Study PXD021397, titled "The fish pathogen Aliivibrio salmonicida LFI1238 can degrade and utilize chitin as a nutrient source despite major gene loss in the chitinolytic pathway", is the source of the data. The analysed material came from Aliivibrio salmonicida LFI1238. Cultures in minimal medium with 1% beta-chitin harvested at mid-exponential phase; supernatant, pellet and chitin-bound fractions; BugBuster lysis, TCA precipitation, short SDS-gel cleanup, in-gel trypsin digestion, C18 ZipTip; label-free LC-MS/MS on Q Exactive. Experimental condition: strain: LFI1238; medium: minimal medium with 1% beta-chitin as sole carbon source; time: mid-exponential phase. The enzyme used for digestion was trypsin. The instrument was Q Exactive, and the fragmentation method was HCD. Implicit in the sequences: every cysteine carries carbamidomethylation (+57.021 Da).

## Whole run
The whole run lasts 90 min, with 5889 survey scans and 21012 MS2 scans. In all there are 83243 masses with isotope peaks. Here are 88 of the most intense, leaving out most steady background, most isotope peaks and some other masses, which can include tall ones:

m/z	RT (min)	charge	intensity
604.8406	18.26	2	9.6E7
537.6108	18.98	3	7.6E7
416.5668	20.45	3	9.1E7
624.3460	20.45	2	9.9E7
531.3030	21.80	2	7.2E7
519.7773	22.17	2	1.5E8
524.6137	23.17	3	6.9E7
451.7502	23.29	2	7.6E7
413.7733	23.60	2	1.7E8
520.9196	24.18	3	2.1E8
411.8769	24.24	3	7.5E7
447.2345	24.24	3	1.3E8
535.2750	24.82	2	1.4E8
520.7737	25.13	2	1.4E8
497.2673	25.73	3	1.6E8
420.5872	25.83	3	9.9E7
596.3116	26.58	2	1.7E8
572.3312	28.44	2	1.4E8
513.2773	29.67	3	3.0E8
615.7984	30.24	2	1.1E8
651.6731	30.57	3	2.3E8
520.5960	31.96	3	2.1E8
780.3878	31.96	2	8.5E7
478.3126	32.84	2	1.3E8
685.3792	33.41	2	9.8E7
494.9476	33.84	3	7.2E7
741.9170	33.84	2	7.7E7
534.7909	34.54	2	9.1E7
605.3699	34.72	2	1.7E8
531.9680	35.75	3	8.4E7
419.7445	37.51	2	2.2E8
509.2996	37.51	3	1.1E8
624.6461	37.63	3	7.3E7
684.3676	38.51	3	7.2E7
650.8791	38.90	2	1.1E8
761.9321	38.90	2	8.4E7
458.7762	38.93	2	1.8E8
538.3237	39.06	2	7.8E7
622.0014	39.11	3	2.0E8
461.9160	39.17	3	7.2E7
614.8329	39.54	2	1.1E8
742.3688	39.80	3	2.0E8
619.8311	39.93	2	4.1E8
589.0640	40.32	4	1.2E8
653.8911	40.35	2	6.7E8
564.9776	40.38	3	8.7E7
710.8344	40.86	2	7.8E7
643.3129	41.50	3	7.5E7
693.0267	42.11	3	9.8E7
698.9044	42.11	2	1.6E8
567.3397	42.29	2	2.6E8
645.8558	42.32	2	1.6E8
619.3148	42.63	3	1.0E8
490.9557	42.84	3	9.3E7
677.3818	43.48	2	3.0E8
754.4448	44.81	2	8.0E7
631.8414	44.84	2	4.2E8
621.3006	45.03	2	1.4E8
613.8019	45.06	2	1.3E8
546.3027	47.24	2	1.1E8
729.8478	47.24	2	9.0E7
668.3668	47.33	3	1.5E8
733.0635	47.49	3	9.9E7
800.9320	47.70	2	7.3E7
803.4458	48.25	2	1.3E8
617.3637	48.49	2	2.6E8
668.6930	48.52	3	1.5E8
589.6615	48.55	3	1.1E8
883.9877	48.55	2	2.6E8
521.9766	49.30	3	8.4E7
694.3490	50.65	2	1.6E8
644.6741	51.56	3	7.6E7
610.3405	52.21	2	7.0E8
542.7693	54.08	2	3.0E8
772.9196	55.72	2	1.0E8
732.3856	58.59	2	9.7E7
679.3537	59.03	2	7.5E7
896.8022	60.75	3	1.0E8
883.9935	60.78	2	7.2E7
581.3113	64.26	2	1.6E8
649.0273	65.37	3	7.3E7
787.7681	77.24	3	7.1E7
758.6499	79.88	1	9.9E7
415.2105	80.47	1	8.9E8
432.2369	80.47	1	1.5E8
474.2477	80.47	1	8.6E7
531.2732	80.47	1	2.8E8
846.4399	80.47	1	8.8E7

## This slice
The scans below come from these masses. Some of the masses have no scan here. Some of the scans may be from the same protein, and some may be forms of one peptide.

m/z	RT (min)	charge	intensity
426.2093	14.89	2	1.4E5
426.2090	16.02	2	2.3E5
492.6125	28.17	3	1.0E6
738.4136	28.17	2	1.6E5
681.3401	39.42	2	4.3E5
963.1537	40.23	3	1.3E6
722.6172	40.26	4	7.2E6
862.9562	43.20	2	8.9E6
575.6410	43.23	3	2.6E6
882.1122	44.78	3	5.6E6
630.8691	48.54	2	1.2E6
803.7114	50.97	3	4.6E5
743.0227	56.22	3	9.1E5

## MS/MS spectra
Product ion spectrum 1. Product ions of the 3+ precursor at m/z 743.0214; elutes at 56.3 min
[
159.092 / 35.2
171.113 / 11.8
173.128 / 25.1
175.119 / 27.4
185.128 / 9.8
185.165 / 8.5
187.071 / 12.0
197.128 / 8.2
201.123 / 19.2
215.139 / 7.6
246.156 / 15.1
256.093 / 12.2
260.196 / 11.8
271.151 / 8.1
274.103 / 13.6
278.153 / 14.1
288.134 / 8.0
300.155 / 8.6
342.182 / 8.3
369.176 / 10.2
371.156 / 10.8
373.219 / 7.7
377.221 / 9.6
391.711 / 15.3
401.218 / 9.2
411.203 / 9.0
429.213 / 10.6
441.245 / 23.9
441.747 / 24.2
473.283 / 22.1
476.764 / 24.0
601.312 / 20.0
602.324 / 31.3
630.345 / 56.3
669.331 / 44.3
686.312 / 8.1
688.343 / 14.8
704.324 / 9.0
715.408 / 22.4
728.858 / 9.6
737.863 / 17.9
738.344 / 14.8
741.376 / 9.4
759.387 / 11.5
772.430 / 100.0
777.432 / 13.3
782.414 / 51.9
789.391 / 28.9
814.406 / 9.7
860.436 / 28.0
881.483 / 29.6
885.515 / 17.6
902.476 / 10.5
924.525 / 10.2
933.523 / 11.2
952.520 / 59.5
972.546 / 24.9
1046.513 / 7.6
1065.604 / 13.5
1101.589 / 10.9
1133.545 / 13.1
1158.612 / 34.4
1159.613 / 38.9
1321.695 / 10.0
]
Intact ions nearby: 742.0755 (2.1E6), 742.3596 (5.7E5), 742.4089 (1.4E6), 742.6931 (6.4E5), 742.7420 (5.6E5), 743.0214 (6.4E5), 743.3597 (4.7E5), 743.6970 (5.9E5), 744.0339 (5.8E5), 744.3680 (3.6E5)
What it could be:
1. TVITATQ[Deamidated]MMESMITSPMPTR | favoured
2. TVITATQMMESMITSPMPTR isolated at M+1 | outside chance
A deamidated peptide is hard to tell from a heavier isotope of the unmodified one.
Ions assigned (top candidate): 173.128 (a2); 175.119 (y1); 201.123 (b2); 373.219 (y3); 601.312 (y5); 688.343 (y6); 789.391 (y7); 902.476 (y8)

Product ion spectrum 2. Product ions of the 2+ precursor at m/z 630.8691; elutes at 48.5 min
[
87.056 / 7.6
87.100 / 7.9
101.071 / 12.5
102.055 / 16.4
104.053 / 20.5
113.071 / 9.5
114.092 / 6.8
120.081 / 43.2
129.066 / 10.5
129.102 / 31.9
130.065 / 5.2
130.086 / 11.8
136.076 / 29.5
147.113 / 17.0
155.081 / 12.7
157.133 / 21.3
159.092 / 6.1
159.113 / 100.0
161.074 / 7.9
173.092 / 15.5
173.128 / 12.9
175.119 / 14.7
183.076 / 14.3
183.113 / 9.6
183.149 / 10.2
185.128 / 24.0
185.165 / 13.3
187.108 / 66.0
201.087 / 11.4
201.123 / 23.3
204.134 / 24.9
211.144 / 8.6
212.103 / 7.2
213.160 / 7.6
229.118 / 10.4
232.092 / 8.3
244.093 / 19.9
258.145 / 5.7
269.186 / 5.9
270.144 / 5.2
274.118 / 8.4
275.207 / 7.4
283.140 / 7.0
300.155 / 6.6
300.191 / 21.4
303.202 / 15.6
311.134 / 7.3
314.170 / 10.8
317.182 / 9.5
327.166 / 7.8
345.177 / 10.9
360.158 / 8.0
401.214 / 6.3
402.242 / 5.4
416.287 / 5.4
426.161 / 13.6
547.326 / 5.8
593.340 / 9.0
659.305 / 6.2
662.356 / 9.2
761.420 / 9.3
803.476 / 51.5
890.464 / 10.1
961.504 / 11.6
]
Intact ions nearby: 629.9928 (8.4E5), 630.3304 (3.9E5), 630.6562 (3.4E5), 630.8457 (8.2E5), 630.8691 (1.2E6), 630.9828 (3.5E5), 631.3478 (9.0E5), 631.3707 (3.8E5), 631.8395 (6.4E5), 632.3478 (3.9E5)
What it could be:
1. LSSGLPIFALSR | probable
Ions assigned: 120.081 (immonium F); 173.128 (a2); 175.119 (y1); 183.113 (b2-H2O); 201.123 (b2); 232.092 (internal SSG); 258.145 (internal SGL); 270.144 (b3-H2O); 317.182 (a4); 327.166 (b4-H2O); 345.177 (b4); 402.242 (y7++); 593.340 (y5); 803.476 (y7)

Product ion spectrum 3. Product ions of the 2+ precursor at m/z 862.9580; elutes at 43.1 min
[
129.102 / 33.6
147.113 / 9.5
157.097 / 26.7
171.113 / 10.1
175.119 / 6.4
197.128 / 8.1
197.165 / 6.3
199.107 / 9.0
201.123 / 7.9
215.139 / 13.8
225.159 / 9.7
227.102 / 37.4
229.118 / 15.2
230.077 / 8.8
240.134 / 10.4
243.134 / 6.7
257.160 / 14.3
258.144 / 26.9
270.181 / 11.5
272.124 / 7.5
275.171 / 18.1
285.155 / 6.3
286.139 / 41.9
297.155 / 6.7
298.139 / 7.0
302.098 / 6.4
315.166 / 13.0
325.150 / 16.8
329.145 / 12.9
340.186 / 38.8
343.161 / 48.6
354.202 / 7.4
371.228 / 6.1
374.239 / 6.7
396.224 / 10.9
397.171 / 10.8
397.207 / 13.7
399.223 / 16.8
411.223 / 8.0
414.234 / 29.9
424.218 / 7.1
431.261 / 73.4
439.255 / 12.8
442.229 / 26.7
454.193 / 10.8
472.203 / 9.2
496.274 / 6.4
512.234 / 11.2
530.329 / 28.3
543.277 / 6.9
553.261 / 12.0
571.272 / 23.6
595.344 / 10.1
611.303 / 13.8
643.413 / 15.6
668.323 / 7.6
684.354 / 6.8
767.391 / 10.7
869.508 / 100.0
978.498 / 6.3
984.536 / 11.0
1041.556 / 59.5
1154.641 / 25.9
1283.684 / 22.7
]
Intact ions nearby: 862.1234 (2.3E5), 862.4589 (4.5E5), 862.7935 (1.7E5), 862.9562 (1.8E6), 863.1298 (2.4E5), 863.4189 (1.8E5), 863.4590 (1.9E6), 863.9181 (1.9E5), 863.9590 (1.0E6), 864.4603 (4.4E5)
What it could be:
1. GDLGVEIGDPELVGVQK | secure
Ions assigned: 129.102 (y1-H2O); 147.113 (y1); 157.097 (internal GV); 171.113 (internal LG); 199.107 (internal PE-CO); 201.123 (internal DL-CO); 215.139 (internal EI-CO); 227.102 (internal PE); 229.118 (internal DL); 243.134 (internal EI); 257.160 (y2-H2O); 258.144 (a3); 270.181 (internal LGV); 275.171 (y2); 285.155 (internal GVQ); 286.139 (b3); 315.166 (a4); 325.150 (b4-H2O); 340.186 (internal PEL); 343.161 (b4); 374.239 (y3); 399.223 (internal LGVE); 414.234 (y4-NH3); 424.218 (b5-H2O); 431.261 (y4); 439.255 (internal PELV); 442.229 (b5); 496.274 (internal PELVG); 530.329 (y5); 543.277 (a6); 553.261 (b6-H2O); 571.272 (b6); 595.344 (internal PELVGV); 643.413 (y6); 684.354 (b7); 869.508 (y8); 984.536 (y9); 1041.556 (y10); 1154.641 (y11); 1283.684 (y12)

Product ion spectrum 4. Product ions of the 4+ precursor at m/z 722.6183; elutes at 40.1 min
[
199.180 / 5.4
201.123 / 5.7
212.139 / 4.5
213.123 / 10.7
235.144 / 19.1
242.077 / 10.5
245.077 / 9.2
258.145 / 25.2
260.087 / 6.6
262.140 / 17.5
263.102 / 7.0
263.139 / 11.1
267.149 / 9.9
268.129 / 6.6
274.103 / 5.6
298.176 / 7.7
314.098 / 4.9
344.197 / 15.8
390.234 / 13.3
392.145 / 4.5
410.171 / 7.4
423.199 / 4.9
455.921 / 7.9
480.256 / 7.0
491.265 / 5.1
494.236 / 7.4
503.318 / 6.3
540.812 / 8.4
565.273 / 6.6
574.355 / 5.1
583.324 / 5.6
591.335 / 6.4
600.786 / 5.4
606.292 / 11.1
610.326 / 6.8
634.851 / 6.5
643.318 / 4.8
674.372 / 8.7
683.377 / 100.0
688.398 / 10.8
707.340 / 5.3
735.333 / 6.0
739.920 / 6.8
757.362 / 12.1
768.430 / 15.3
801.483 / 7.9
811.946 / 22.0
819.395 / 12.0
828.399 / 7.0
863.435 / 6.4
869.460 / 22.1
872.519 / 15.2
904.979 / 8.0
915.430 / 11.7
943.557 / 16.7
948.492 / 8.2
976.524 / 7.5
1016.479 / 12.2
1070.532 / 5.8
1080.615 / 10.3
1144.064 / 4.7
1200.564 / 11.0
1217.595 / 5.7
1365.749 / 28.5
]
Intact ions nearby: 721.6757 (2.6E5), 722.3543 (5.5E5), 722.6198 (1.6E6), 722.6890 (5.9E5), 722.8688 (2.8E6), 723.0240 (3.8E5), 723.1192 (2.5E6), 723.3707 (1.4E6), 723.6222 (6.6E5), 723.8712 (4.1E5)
What it could be:
1. GVTPVFFDESADSGLPSTHAAINALKDK | secure
Ions assigned: 201.123 (internal VT); 242.077 (internal DSG-H2O); 245.077 (internal DE); 258.145 (b3); 260.087 (internal DSG); 262.140 (y2); 263.102 (internal FD); 274.103 (internal SAD); 298.176 (internal VTP); 344.197 (internal PVF); 390.234 (y3); 392.145 (internal FDE); 410.171 (internal FFD); 423.199 (internal PSTH); 455.921 (y13+++); 491.265 (internal PVFF); 494.236 (internal PSTHA); 503.318 (y4); 540.812 (y10++); 565.273 (internal PSTHAA); 574.355 (y5); 583.324 (b6-H2O); 591.335 (y11++); 606.292 (internal PVFFD); 634.851 (y12++); 674.372 (y13-H2O++); 683.377 (y13++); 688.398 (y6); 735.333 (internal PVFFDE); 739.920 (y14++); 768.430 (y15++); 801.483 (y7); 811.946 (y16++); 863.435 (b8); 869.460 (y17++); 872.519 (y8); 904.979 (y18++); 943.557 (y9); 948.492 (y19++); 1070.532 (y21++); 1080.615 (y10); 1144.064 (y22++); 1217.595 (y23++); 1365.749 (y13)

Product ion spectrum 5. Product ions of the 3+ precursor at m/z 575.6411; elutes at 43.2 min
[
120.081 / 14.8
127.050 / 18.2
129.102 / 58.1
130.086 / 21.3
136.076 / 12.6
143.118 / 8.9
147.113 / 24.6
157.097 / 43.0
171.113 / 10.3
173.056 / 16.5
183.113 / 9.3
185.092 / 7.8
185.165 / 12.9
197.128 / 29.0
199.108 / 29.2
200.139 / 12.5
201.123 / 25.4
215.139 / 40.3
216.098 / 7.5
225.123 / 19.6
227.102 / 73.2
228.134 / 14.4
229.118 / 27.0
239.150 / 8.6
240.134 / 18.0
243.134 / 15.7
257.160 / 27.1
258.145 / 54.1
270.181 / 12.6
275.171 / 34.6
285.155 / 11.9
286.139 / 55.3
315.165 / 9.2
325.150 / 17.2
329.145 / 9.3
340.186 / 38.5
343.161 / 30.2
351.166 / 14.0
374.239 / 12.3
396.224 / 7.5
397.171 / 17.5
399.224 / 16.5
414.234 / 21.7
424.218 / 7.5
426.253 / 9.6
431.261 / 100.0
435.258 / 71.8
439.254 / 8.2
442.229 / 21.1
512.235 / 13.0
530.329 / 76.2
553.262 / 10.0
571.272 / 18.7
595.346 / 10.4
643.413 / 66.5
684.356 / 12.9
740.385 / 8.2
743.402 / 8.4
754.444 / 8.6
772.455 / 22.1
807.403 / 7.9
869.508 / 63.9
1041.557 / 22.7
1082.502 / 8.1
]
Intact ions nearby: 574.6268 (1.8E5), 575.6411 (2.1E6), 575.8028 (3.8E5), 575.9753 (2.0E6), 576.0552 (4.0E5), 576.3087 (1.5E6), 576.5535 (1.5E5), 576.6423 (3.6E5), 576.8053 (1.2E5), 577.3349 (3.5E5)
Same neutral mass as scan 3, at another charge and at about the same time. Shared peaks include scan 3's y1, y2, y3, y4, y5, y6, y8 and y10.
What it could be:
1. GDLGVEIGDPELVGVQK | secure
Ions assigned: 129.102 (y1-H2O); 130.086 (y1-NH3); 143.118 (internal LG-CO); 147.113 (y1); 157.097 (internal GV); 171.113 (internal LG); 173.056 (b2); 199.108 (internal PE-CO); 200.139 (internal VQ-CO); 201.123 (internal DL-CO); 215.139 (internal EI-CO); 225.123 (internal EI-H2O); 227.102 (internal PE); 228.134 (internal VQ); 229.118 (internal DL); 243.134 (internal EI); 257.160 (y2-H2O); 258.145 (a3); 270.181 (internal LGV); 275.171 (y2); 285.155 (internal GVQ); 286.139 (b3); 315.165 (a4); 325.150 (b4-H2O); 340.186 (internal PEL); 343.161 (b4); 374.239 (y3); 399.224 (internal LGVE); 414.234 (y4-NH3); 424.218 (b5-H2O); 426.253 (y8-H2O++); 431.261 (y4); 435.258 (y8++); 439.254 (internal PELV); 442.229 (b5); 530.329 (y5); 553.262 (b6-H2O); 571.272 (b6); 595.346 (internal PELVGV); 643.413 (y6); 684.356 (b7); 754.444 (y7-H2O); 772.455 (y7); 869.508 (y8); 1041.557 (y10); 1082.502 (b11)

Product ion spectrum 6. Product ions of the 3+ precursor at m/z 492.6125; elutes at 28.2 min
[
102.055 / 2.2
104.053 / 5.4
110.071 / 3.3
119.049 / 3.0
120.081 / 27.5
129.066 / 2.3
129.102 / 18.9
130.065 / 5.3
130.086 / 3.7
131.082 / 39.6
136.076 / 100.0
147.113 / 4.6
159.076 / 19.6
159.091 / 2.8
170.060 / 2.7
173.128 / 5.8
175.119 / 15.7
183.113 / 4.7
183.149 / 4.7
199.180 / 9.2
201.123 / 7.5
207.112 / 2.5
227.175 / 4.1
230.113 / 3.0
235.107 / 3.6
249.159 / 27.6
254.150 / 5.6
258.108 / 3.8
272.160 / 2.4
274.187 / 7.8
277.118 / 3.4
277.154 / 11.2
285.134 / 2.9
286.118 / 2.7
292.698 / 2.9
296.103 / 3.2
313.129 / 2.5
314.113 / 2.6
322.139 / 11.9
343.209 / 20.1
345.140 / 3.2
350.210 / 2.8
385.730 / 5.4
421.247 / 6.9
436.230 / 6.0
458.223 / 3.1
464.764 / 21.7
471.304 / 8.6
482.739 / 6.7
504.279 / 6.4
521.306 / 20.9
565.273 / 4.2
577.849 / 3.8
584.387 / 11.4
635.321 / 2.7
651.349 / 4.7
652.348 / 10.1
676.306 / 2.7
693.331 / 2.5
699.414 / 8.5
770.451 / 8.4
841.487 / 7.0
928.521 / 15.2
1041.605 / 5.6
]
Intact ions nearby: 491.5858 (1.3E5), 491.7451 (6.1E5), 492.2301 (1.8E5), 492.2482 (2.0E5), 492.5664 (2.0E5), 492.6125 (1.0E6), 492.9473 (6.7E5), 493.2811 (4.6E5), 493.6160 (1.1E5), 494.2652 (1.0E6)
What it could be:
1. SAYILSAADLKPAR | secure
Ions assigned: 131.082 (a2); 136.076 (immonium Y); 159.076 (b2); 173.128 (internal LS-CO); 175.119 (y1); 183.113 (internal LS-H2O); 199.180 (internal IL-CO); 201.123 (internal LS); 207.112 (internal AY-CO); 227.175 (internal IL); 230.113 (internal SAA); 235.107 (internal AY); 249.159 (internal YI-CO); 254.150 (internal LSA-H2O); 258.108 (internal AAD); 272.160 (internal LSA); 277.154 (internal YI); 292.698 (y5++); 322.139 (b3); 343.209 (y3); 345.140 (internal SAAD); 350.210 (y6++); 385.730 (y7++); 421.247 (y8++); 464.764 (y9++); 471.304 (y4); 521.306 (y10++); 577.849 (y11++); 584.387 (y5); 699.414 (y6); 770.451 (y7); 841.487 (y8); 928.521 (y9); 1041.605 (y10)
Apparently also in the isolation window: KLDFM[Oxidation]MQEFNR, charge 3, m/z 492.23; its peaks: 436.230 (y3); 504.279 (b4); 565.273 (y4); 693.331 (y5)

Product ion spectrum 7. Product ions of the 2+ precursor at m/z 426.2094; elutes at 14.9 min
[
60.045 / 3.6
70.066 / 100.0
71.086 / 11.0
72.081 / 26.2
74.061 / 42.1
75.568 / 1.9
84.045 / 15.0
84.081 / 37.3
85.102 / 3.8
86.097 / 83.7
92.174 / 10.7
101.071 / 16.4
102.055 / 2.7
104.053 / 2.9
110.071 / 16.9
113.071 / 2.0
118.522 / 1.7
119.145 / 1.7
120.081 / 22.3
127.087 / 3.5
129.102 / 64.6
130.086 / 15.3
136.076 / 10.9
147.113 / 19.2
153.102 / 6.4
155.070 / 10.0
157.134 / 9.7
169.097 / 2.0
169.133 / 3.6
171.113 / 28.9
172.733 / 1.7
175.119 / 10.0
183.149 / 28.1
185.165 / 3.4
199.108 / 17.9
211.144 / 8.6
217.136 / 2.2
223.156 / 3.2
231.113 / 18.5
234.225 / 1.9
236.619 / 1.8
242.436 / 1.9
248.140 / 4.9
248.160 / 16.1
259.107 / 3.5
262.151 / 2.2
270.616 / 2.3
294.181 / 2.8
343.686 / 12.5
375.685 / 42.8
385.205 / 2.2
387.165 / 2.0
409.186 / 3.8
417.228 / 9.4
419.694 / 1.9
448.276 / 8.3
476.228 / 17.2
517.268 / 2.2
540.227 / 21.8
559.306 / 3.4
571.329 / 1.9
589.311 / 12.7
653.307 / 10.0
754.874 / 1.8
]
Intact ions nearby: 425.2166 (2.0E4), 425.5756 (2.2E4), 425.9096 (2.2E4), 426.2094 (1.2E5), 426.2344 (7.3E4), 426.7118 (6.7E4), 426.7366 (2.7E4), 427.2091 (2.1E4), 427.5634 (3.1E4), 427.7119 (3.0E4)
What it could be:
1. TPLMM[Oxidation]SR | probable
Ions assigned: 60.045 (immonium S); 70.066 (immonium P); 74.061 (a1); 86.097 (immonium L/I); 104.053 (immonium M); 171.113 (a2); 175.119 (y1); 183.149 (internal PL-CO); 199.108 (b2); 211.144 (internal PL); 262.151 (y2); 270.616 (y4++); 294.181 (b3-H2O); 343.686 (y6-CH4SO++); 375.685 (y6++); 409.186 (y3); 476.228 (y4-CH4SO); 540.227 (y4); 589.311 (y5-CH4SO); 653.307 (y5)

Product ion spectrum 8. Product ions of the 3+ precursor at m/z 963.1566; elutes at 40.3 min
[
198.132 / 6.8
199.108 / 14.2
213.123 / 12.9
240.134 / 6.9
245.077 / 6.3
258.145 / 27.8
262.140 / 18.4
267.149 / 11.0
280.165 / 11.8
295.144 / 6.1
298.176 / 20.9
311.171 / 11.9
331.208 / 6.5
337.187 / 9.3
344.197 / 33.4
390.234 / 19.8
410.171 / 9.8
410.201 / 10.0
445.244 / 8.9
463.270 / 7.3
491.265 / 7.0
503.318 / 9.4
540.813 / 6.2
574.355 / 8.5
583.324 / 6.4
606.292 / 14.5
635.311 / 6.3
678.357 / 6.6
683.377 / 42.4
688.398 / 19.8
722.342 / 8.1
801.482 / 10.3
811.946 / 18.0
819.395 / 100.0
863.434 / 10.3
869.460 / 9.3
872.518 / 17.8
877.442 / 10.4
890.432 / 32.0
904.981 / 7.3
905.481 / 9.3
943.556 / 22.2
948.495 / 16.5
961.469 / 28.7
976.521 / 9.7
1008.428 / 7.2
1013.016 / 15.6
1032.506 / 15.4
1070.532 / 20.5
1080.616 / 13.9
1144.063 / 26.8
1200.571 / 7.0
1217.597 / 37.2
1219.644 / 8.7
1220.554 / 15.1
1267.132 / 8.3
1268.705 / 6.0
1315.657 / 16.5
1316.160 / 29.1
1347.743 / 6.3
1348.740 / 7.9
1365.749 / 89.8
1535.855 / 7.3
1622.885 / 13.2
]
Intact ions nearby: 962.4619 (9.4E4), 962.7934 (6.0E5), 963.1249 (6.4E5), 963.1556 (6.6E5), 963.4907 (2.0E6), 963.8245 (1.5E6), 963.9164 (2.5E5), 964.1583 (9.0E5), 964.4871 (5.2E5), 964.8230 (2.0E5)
The same neutral mass as scan 4, in a different charge state and at about the same time. Recurring here: that scan's y13++, y16++, y17++, y18++, y19++, y21++, y22++ and y23++.
What it could be:
1. GVTPVFFDESADSGLPSTHAAINALKDK | secure
Ions assigned: 199.108 (internal TP); 240.134 (b3-H2O); 245.077 (internal DE); 258.145 (b3); 262.140 (y2); 267.149 (internal FF-CO); 280.165 (internal VTP-H2O); 295.144 (internal FF); 298.176 (internal VTP); 337.187 (b4-H2O); 344.197 (internal PVF); 390.234 (y3); 410.171 (internal FFD); 445.244 (internal TPVF); 491.265 (internal PVFF); 503.318 (y4); 540.813 (y10++); 574.355 (y5); 583.324 (b6-H2O); 606.292 (internal PVFFD); 683.377 (y13++); 688.398 (y6); 801.482 (y7); 811.946 (y16++); 863.434 (b8); 869.460 (y17++); 872.518 (y8); 877.442 (y25+++); 904.981 (y18++); 905.481 (y18++ iso1); 943.556 (y9); 948.495 (y19++); 1013.016 (y20++); 1070.532 (y21++); 1080.616 (y10); 1144.063 (y22++); 1217.597 (y23++); 1267.132 (y24++); 1268.705 (y12); 1315.657 (y25++); 1316.160 (y25++ iso1); 1347.743 (y13-H2O); 1348.740 (y13-H2O iso1); 1365.749 (y13); 1535.855 (y15); 1622.885 (y16)
Apparently also in the isolation window: GNPTVEAEVHLESGFVGMAAAPSGASTGSR, charge 3, m/z 962.79; its peaks: 635.311 (y7); 722.342 (y8); 819.395 (y9); 890.432 (y10); 961.469 (y11); 1032.506 (y12)

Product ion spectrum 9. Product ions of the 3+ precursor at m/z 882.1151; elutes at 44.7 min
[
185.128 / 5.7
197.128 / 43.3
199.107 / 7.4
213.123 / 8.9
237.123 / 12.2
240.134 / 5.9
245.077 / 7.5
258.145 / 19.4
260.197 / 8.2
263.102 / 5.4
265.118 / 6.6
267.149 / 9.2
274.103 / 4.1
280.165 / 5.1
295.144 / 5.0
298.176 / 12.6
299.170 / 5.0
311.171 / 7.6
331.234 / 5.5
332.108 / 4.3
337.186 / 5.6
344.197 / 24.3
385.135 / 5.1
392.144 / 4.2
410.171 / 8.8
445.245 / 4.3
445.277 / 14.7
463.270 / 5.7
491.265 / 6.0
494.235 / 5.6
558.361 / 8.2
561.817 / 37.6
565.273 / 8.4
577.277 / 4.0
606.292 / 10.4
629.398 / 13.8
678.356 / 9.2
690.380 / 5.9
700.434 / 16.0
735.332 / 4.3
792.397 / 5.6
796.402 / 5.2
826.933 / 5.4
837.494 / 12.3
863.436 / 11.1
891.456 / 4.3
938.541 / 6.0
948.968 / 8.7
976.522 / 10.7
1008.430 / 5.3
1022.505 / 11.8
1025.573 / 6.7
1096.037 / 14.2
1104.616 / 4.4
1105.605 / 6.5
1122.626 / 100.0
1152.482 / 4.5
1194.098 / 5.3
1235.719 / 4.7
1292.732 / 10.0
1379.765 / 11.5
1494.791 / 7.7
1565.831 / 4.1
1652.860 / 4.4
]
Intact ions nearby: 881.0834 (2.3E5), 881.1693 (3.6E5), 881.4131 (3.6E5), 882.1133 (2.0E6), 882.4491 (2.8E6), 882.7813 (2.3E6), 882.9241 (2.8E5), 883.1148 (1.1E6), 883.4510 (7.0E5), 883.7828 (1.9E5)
Compared with scan 4, this peptide measures about 243.12 Da lighter. The peaks in common include scan 4's b3 and b8. Shifted by that mass: that scan's y4 to 260.197 (y2 here), y5 to 331.234 (y3 here), y6 to 445.277 (y4 here), y7 to 558.361 (y5 here), y8 to 629.398 (y6 here).
What it could be:
1. GVTPVFFDESADSGLPSTHAAINALK | secure
Ions assigned: 185.128 (internal AI); 197.128 (internal PV); 199.107 (internal TP); 240.134 (b3-H2O); 245.077 (internal DE); 258.145 (b3); 260.197 (y2); 263.102 (internal FD); 267.149 (internal FF-CO); 274.103 (internal SAD); 280.165 (internal VTP-H2O); 295.144 (internal FF); 298.176 (internal VTP); 299.170 (internal AIN); 331.234 (y3); 332.108 (internal DES); 337.186 (b4-H2O); 344.197 (internal PVF); 392.144 (internal FDE); 410.171 (internal FFD); 445.245 (internal TPVF); 445.277 (y4); 491.265 (internal PVFF); 494.235 (internal PSTHA); 558.361 (y5); 561.817 (y11++); 565.273 (internal PSTHAA); 606.292 (internal PVFFD); 629.398 (y6); 690.380 (y14++); 700.434 (y7); 735.332 (internal PVFFDE); 796.402 (y23+++); 826.933 (y17++); 837.494 (y8); 863.436 (b8); 891.456 (y18++); 938.541 (y9); 948.968 (y19++); 1022.505 (y20++); 1025.573 (y10); 1096.037 (y21++); 1104.616 (y11-H2O); 1105.605 (y11-NH3); 1122.626 (y11); 1194.098 (y23++); 1235.719 (y12); 1292.732 (y13); 1379.765 (y14); 1494.791 (y15); 1565.831 (y16); 1652.860 (y17)

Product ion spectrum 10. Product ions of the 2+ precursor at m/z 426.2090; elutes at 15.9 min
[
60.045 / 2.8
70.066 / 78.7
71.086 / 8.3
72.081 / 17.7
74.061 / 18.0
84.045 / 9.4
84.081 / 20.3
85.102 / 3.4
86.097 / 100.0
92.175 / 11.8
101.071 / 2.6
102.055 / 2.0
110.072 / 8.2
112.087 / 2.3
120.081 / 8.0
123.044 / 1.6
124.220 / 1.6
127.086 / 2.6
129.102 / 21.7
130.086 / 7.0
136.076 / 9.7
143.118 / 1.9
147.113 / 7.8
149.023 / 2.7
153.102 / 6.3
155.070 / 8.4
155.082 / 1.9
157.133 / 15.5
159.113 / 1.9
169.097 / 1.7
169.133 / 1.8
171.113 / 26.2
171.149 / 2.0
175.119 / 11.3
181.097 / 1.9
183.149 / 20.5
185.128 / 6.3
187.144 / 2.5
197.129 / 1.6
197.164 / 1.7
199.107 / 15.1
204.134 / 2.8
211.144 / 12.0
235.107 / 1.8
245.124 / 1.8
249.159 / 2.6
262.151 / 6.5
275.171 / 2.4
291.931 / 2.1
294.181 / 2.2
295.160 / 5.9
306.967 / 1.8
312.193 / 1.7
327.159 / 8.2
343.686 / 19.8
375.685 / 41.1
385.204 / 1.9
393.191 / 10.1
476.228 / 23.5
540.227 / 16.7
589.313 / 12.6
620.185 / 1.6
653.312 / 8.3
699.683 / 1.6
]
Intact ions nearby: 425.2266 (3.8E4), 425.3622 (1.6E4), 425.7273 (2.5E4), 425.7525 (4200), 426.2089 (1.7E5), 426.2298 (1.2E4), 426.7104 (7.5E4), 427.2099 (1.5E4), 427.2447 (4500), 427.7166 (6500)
The same precursor as scan 7. A modification may sit on another residue here, which would move the fragments between the two sites. Recurring here: scan 7's b2, y1, y2, y4, y5 and y6++.
What it could be:
1. TPLM[Oxidation]MSR | secure
Ions assigned: 60.045 (immonium S); 70.066 (immonium P); 74.061 (a1); 86.097 (immonium L/I); 112.087 (immonium R-NH3); 171.113 (a2); 175.119 (y1); 181.097 (b2-H2O); 183.149 (internal PL-CO); 199.107 (b2); 211.144 (internal PL); 245.124 (y2-NH3); 262.151 (y2); 294.181 (b3-H2O); 295.160 (y5-CH4SO++); 312.193 (b3); 327.159 (y5++); 343.686 (y6-CH4SO++); 375.685 (y6++); 393.191 (y3); 476.228 (y4-CH4SO); 540.227 (y4); 589.313 (y5-CH4SO); 653.312 (y5)

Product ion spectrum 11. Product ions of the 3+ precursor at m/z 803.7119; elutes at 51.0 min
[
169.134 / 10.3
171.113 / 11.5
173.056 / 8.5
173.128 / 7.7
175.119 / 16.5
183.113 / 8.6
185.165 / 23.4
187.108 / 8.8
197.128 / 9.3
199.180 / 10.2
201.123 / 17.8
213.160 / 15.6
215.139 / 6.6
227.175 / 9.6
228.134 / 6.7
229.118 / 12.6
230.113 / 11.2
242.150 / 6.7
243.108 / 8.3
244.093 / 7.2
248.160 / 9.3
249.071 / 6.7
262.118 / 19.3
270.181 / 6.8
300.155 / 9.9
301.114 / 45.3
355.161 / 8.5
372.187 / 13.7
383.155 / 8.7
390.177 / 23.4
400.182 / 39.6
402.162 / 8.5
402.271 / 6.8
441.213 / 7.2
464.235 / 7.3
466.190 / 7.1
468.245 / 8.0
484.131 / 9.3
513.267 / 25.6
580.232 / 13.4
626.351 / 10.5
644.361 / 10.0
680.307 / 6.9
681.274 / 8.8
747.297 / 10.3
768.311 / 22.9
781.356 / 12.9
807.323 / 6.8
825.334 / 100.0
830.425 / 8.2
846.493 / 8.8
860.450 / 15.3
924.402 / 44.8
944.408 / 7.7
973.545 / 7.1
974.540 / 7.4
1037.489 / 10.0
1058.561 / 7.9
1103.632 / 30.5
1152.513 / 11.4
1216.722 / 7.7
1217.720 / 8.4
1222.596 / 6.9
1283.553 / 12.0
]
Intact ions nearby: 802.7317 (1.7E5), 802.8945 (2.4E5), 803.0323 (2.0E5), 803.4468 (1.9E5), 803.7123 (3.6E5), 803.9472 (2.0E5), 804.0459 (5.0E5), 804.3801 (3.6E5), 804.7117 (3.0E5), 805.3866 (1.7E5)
What it could be:
1. GDQVIITQGDVMDIVGSTNCMR | secure
Ions assigned: 173.056 (b2); 175.119 (y1); 185.165 (internal VI-CO); 197.128 (internal IT-H2O); 199.180 (internal II-CO); 201.123 (internal DI-CO); 213.160 (internal VI); 215.139 (internal IT); 227.175 (internal II); 228.134 (internal QV); 229.118 (internal DI); 230.113 (internal TQ); 244.093 (internal DQ); 270.181 (internal IVG); 301.114 (b3); 372.187 (a4); 383.155 (b4-NH3); 400.182 (b4); 402.162 (internal TQGD); 466.190 (y3); 513.267 (b5); 580.232 (y4); 626.351 (b6); 681.274 (y5); 768.311 (y6); 807.323 (y7-H2O); 825.334 (y7); 924.402 (y8); 1037.489 (y9); 1152.513 (y10); 1283.553 (y11)

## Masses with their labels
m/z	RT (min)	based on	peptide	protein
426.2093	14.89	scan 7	TPLMM[Oxidation]SR	pykA
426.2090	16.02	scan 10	TPLM[Oxidation]MSR	pykA
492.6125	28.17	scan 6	SAYILSAADLKPAR	pyrB
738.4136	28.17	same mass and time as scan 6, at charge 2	SAYILSAADLKPAR	pyrB
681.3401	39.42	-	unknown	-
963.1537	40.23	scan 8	GVTPVFFDESADSGLPSTHAAINALKDK	pykA
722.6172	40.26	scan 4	GVTPVFFDESADSGLPSTHAAINALKDK	pykA
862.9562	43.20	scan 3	GDLGVEIGDPELVGVQK	pykA
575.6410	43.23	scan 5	GDLGVEIGDPELVGVQK	pykA
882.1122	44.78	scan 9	GVTPVFFDESADSGLPSTHAAINALK	pykA
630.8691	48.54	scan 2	LSSGLPIFALSR	pykA
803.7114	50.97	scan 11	GDQVIITQGDVMDIVGSTNCMR	pykA
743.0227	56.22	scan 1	TVITATQ[Deamidated]MMESMITSPMPTR (uncertain)	pykA

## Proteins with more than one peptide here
- Scans 1, 2, 3, 4, 5, 7, 8, 9, 10 and 11: 7 peptides of Pyruvate kinase (pykA, B6ERK0). These scans cover residues 251-267, 279-298, 391-409, 422-449 and 455-476 of its 481 residues.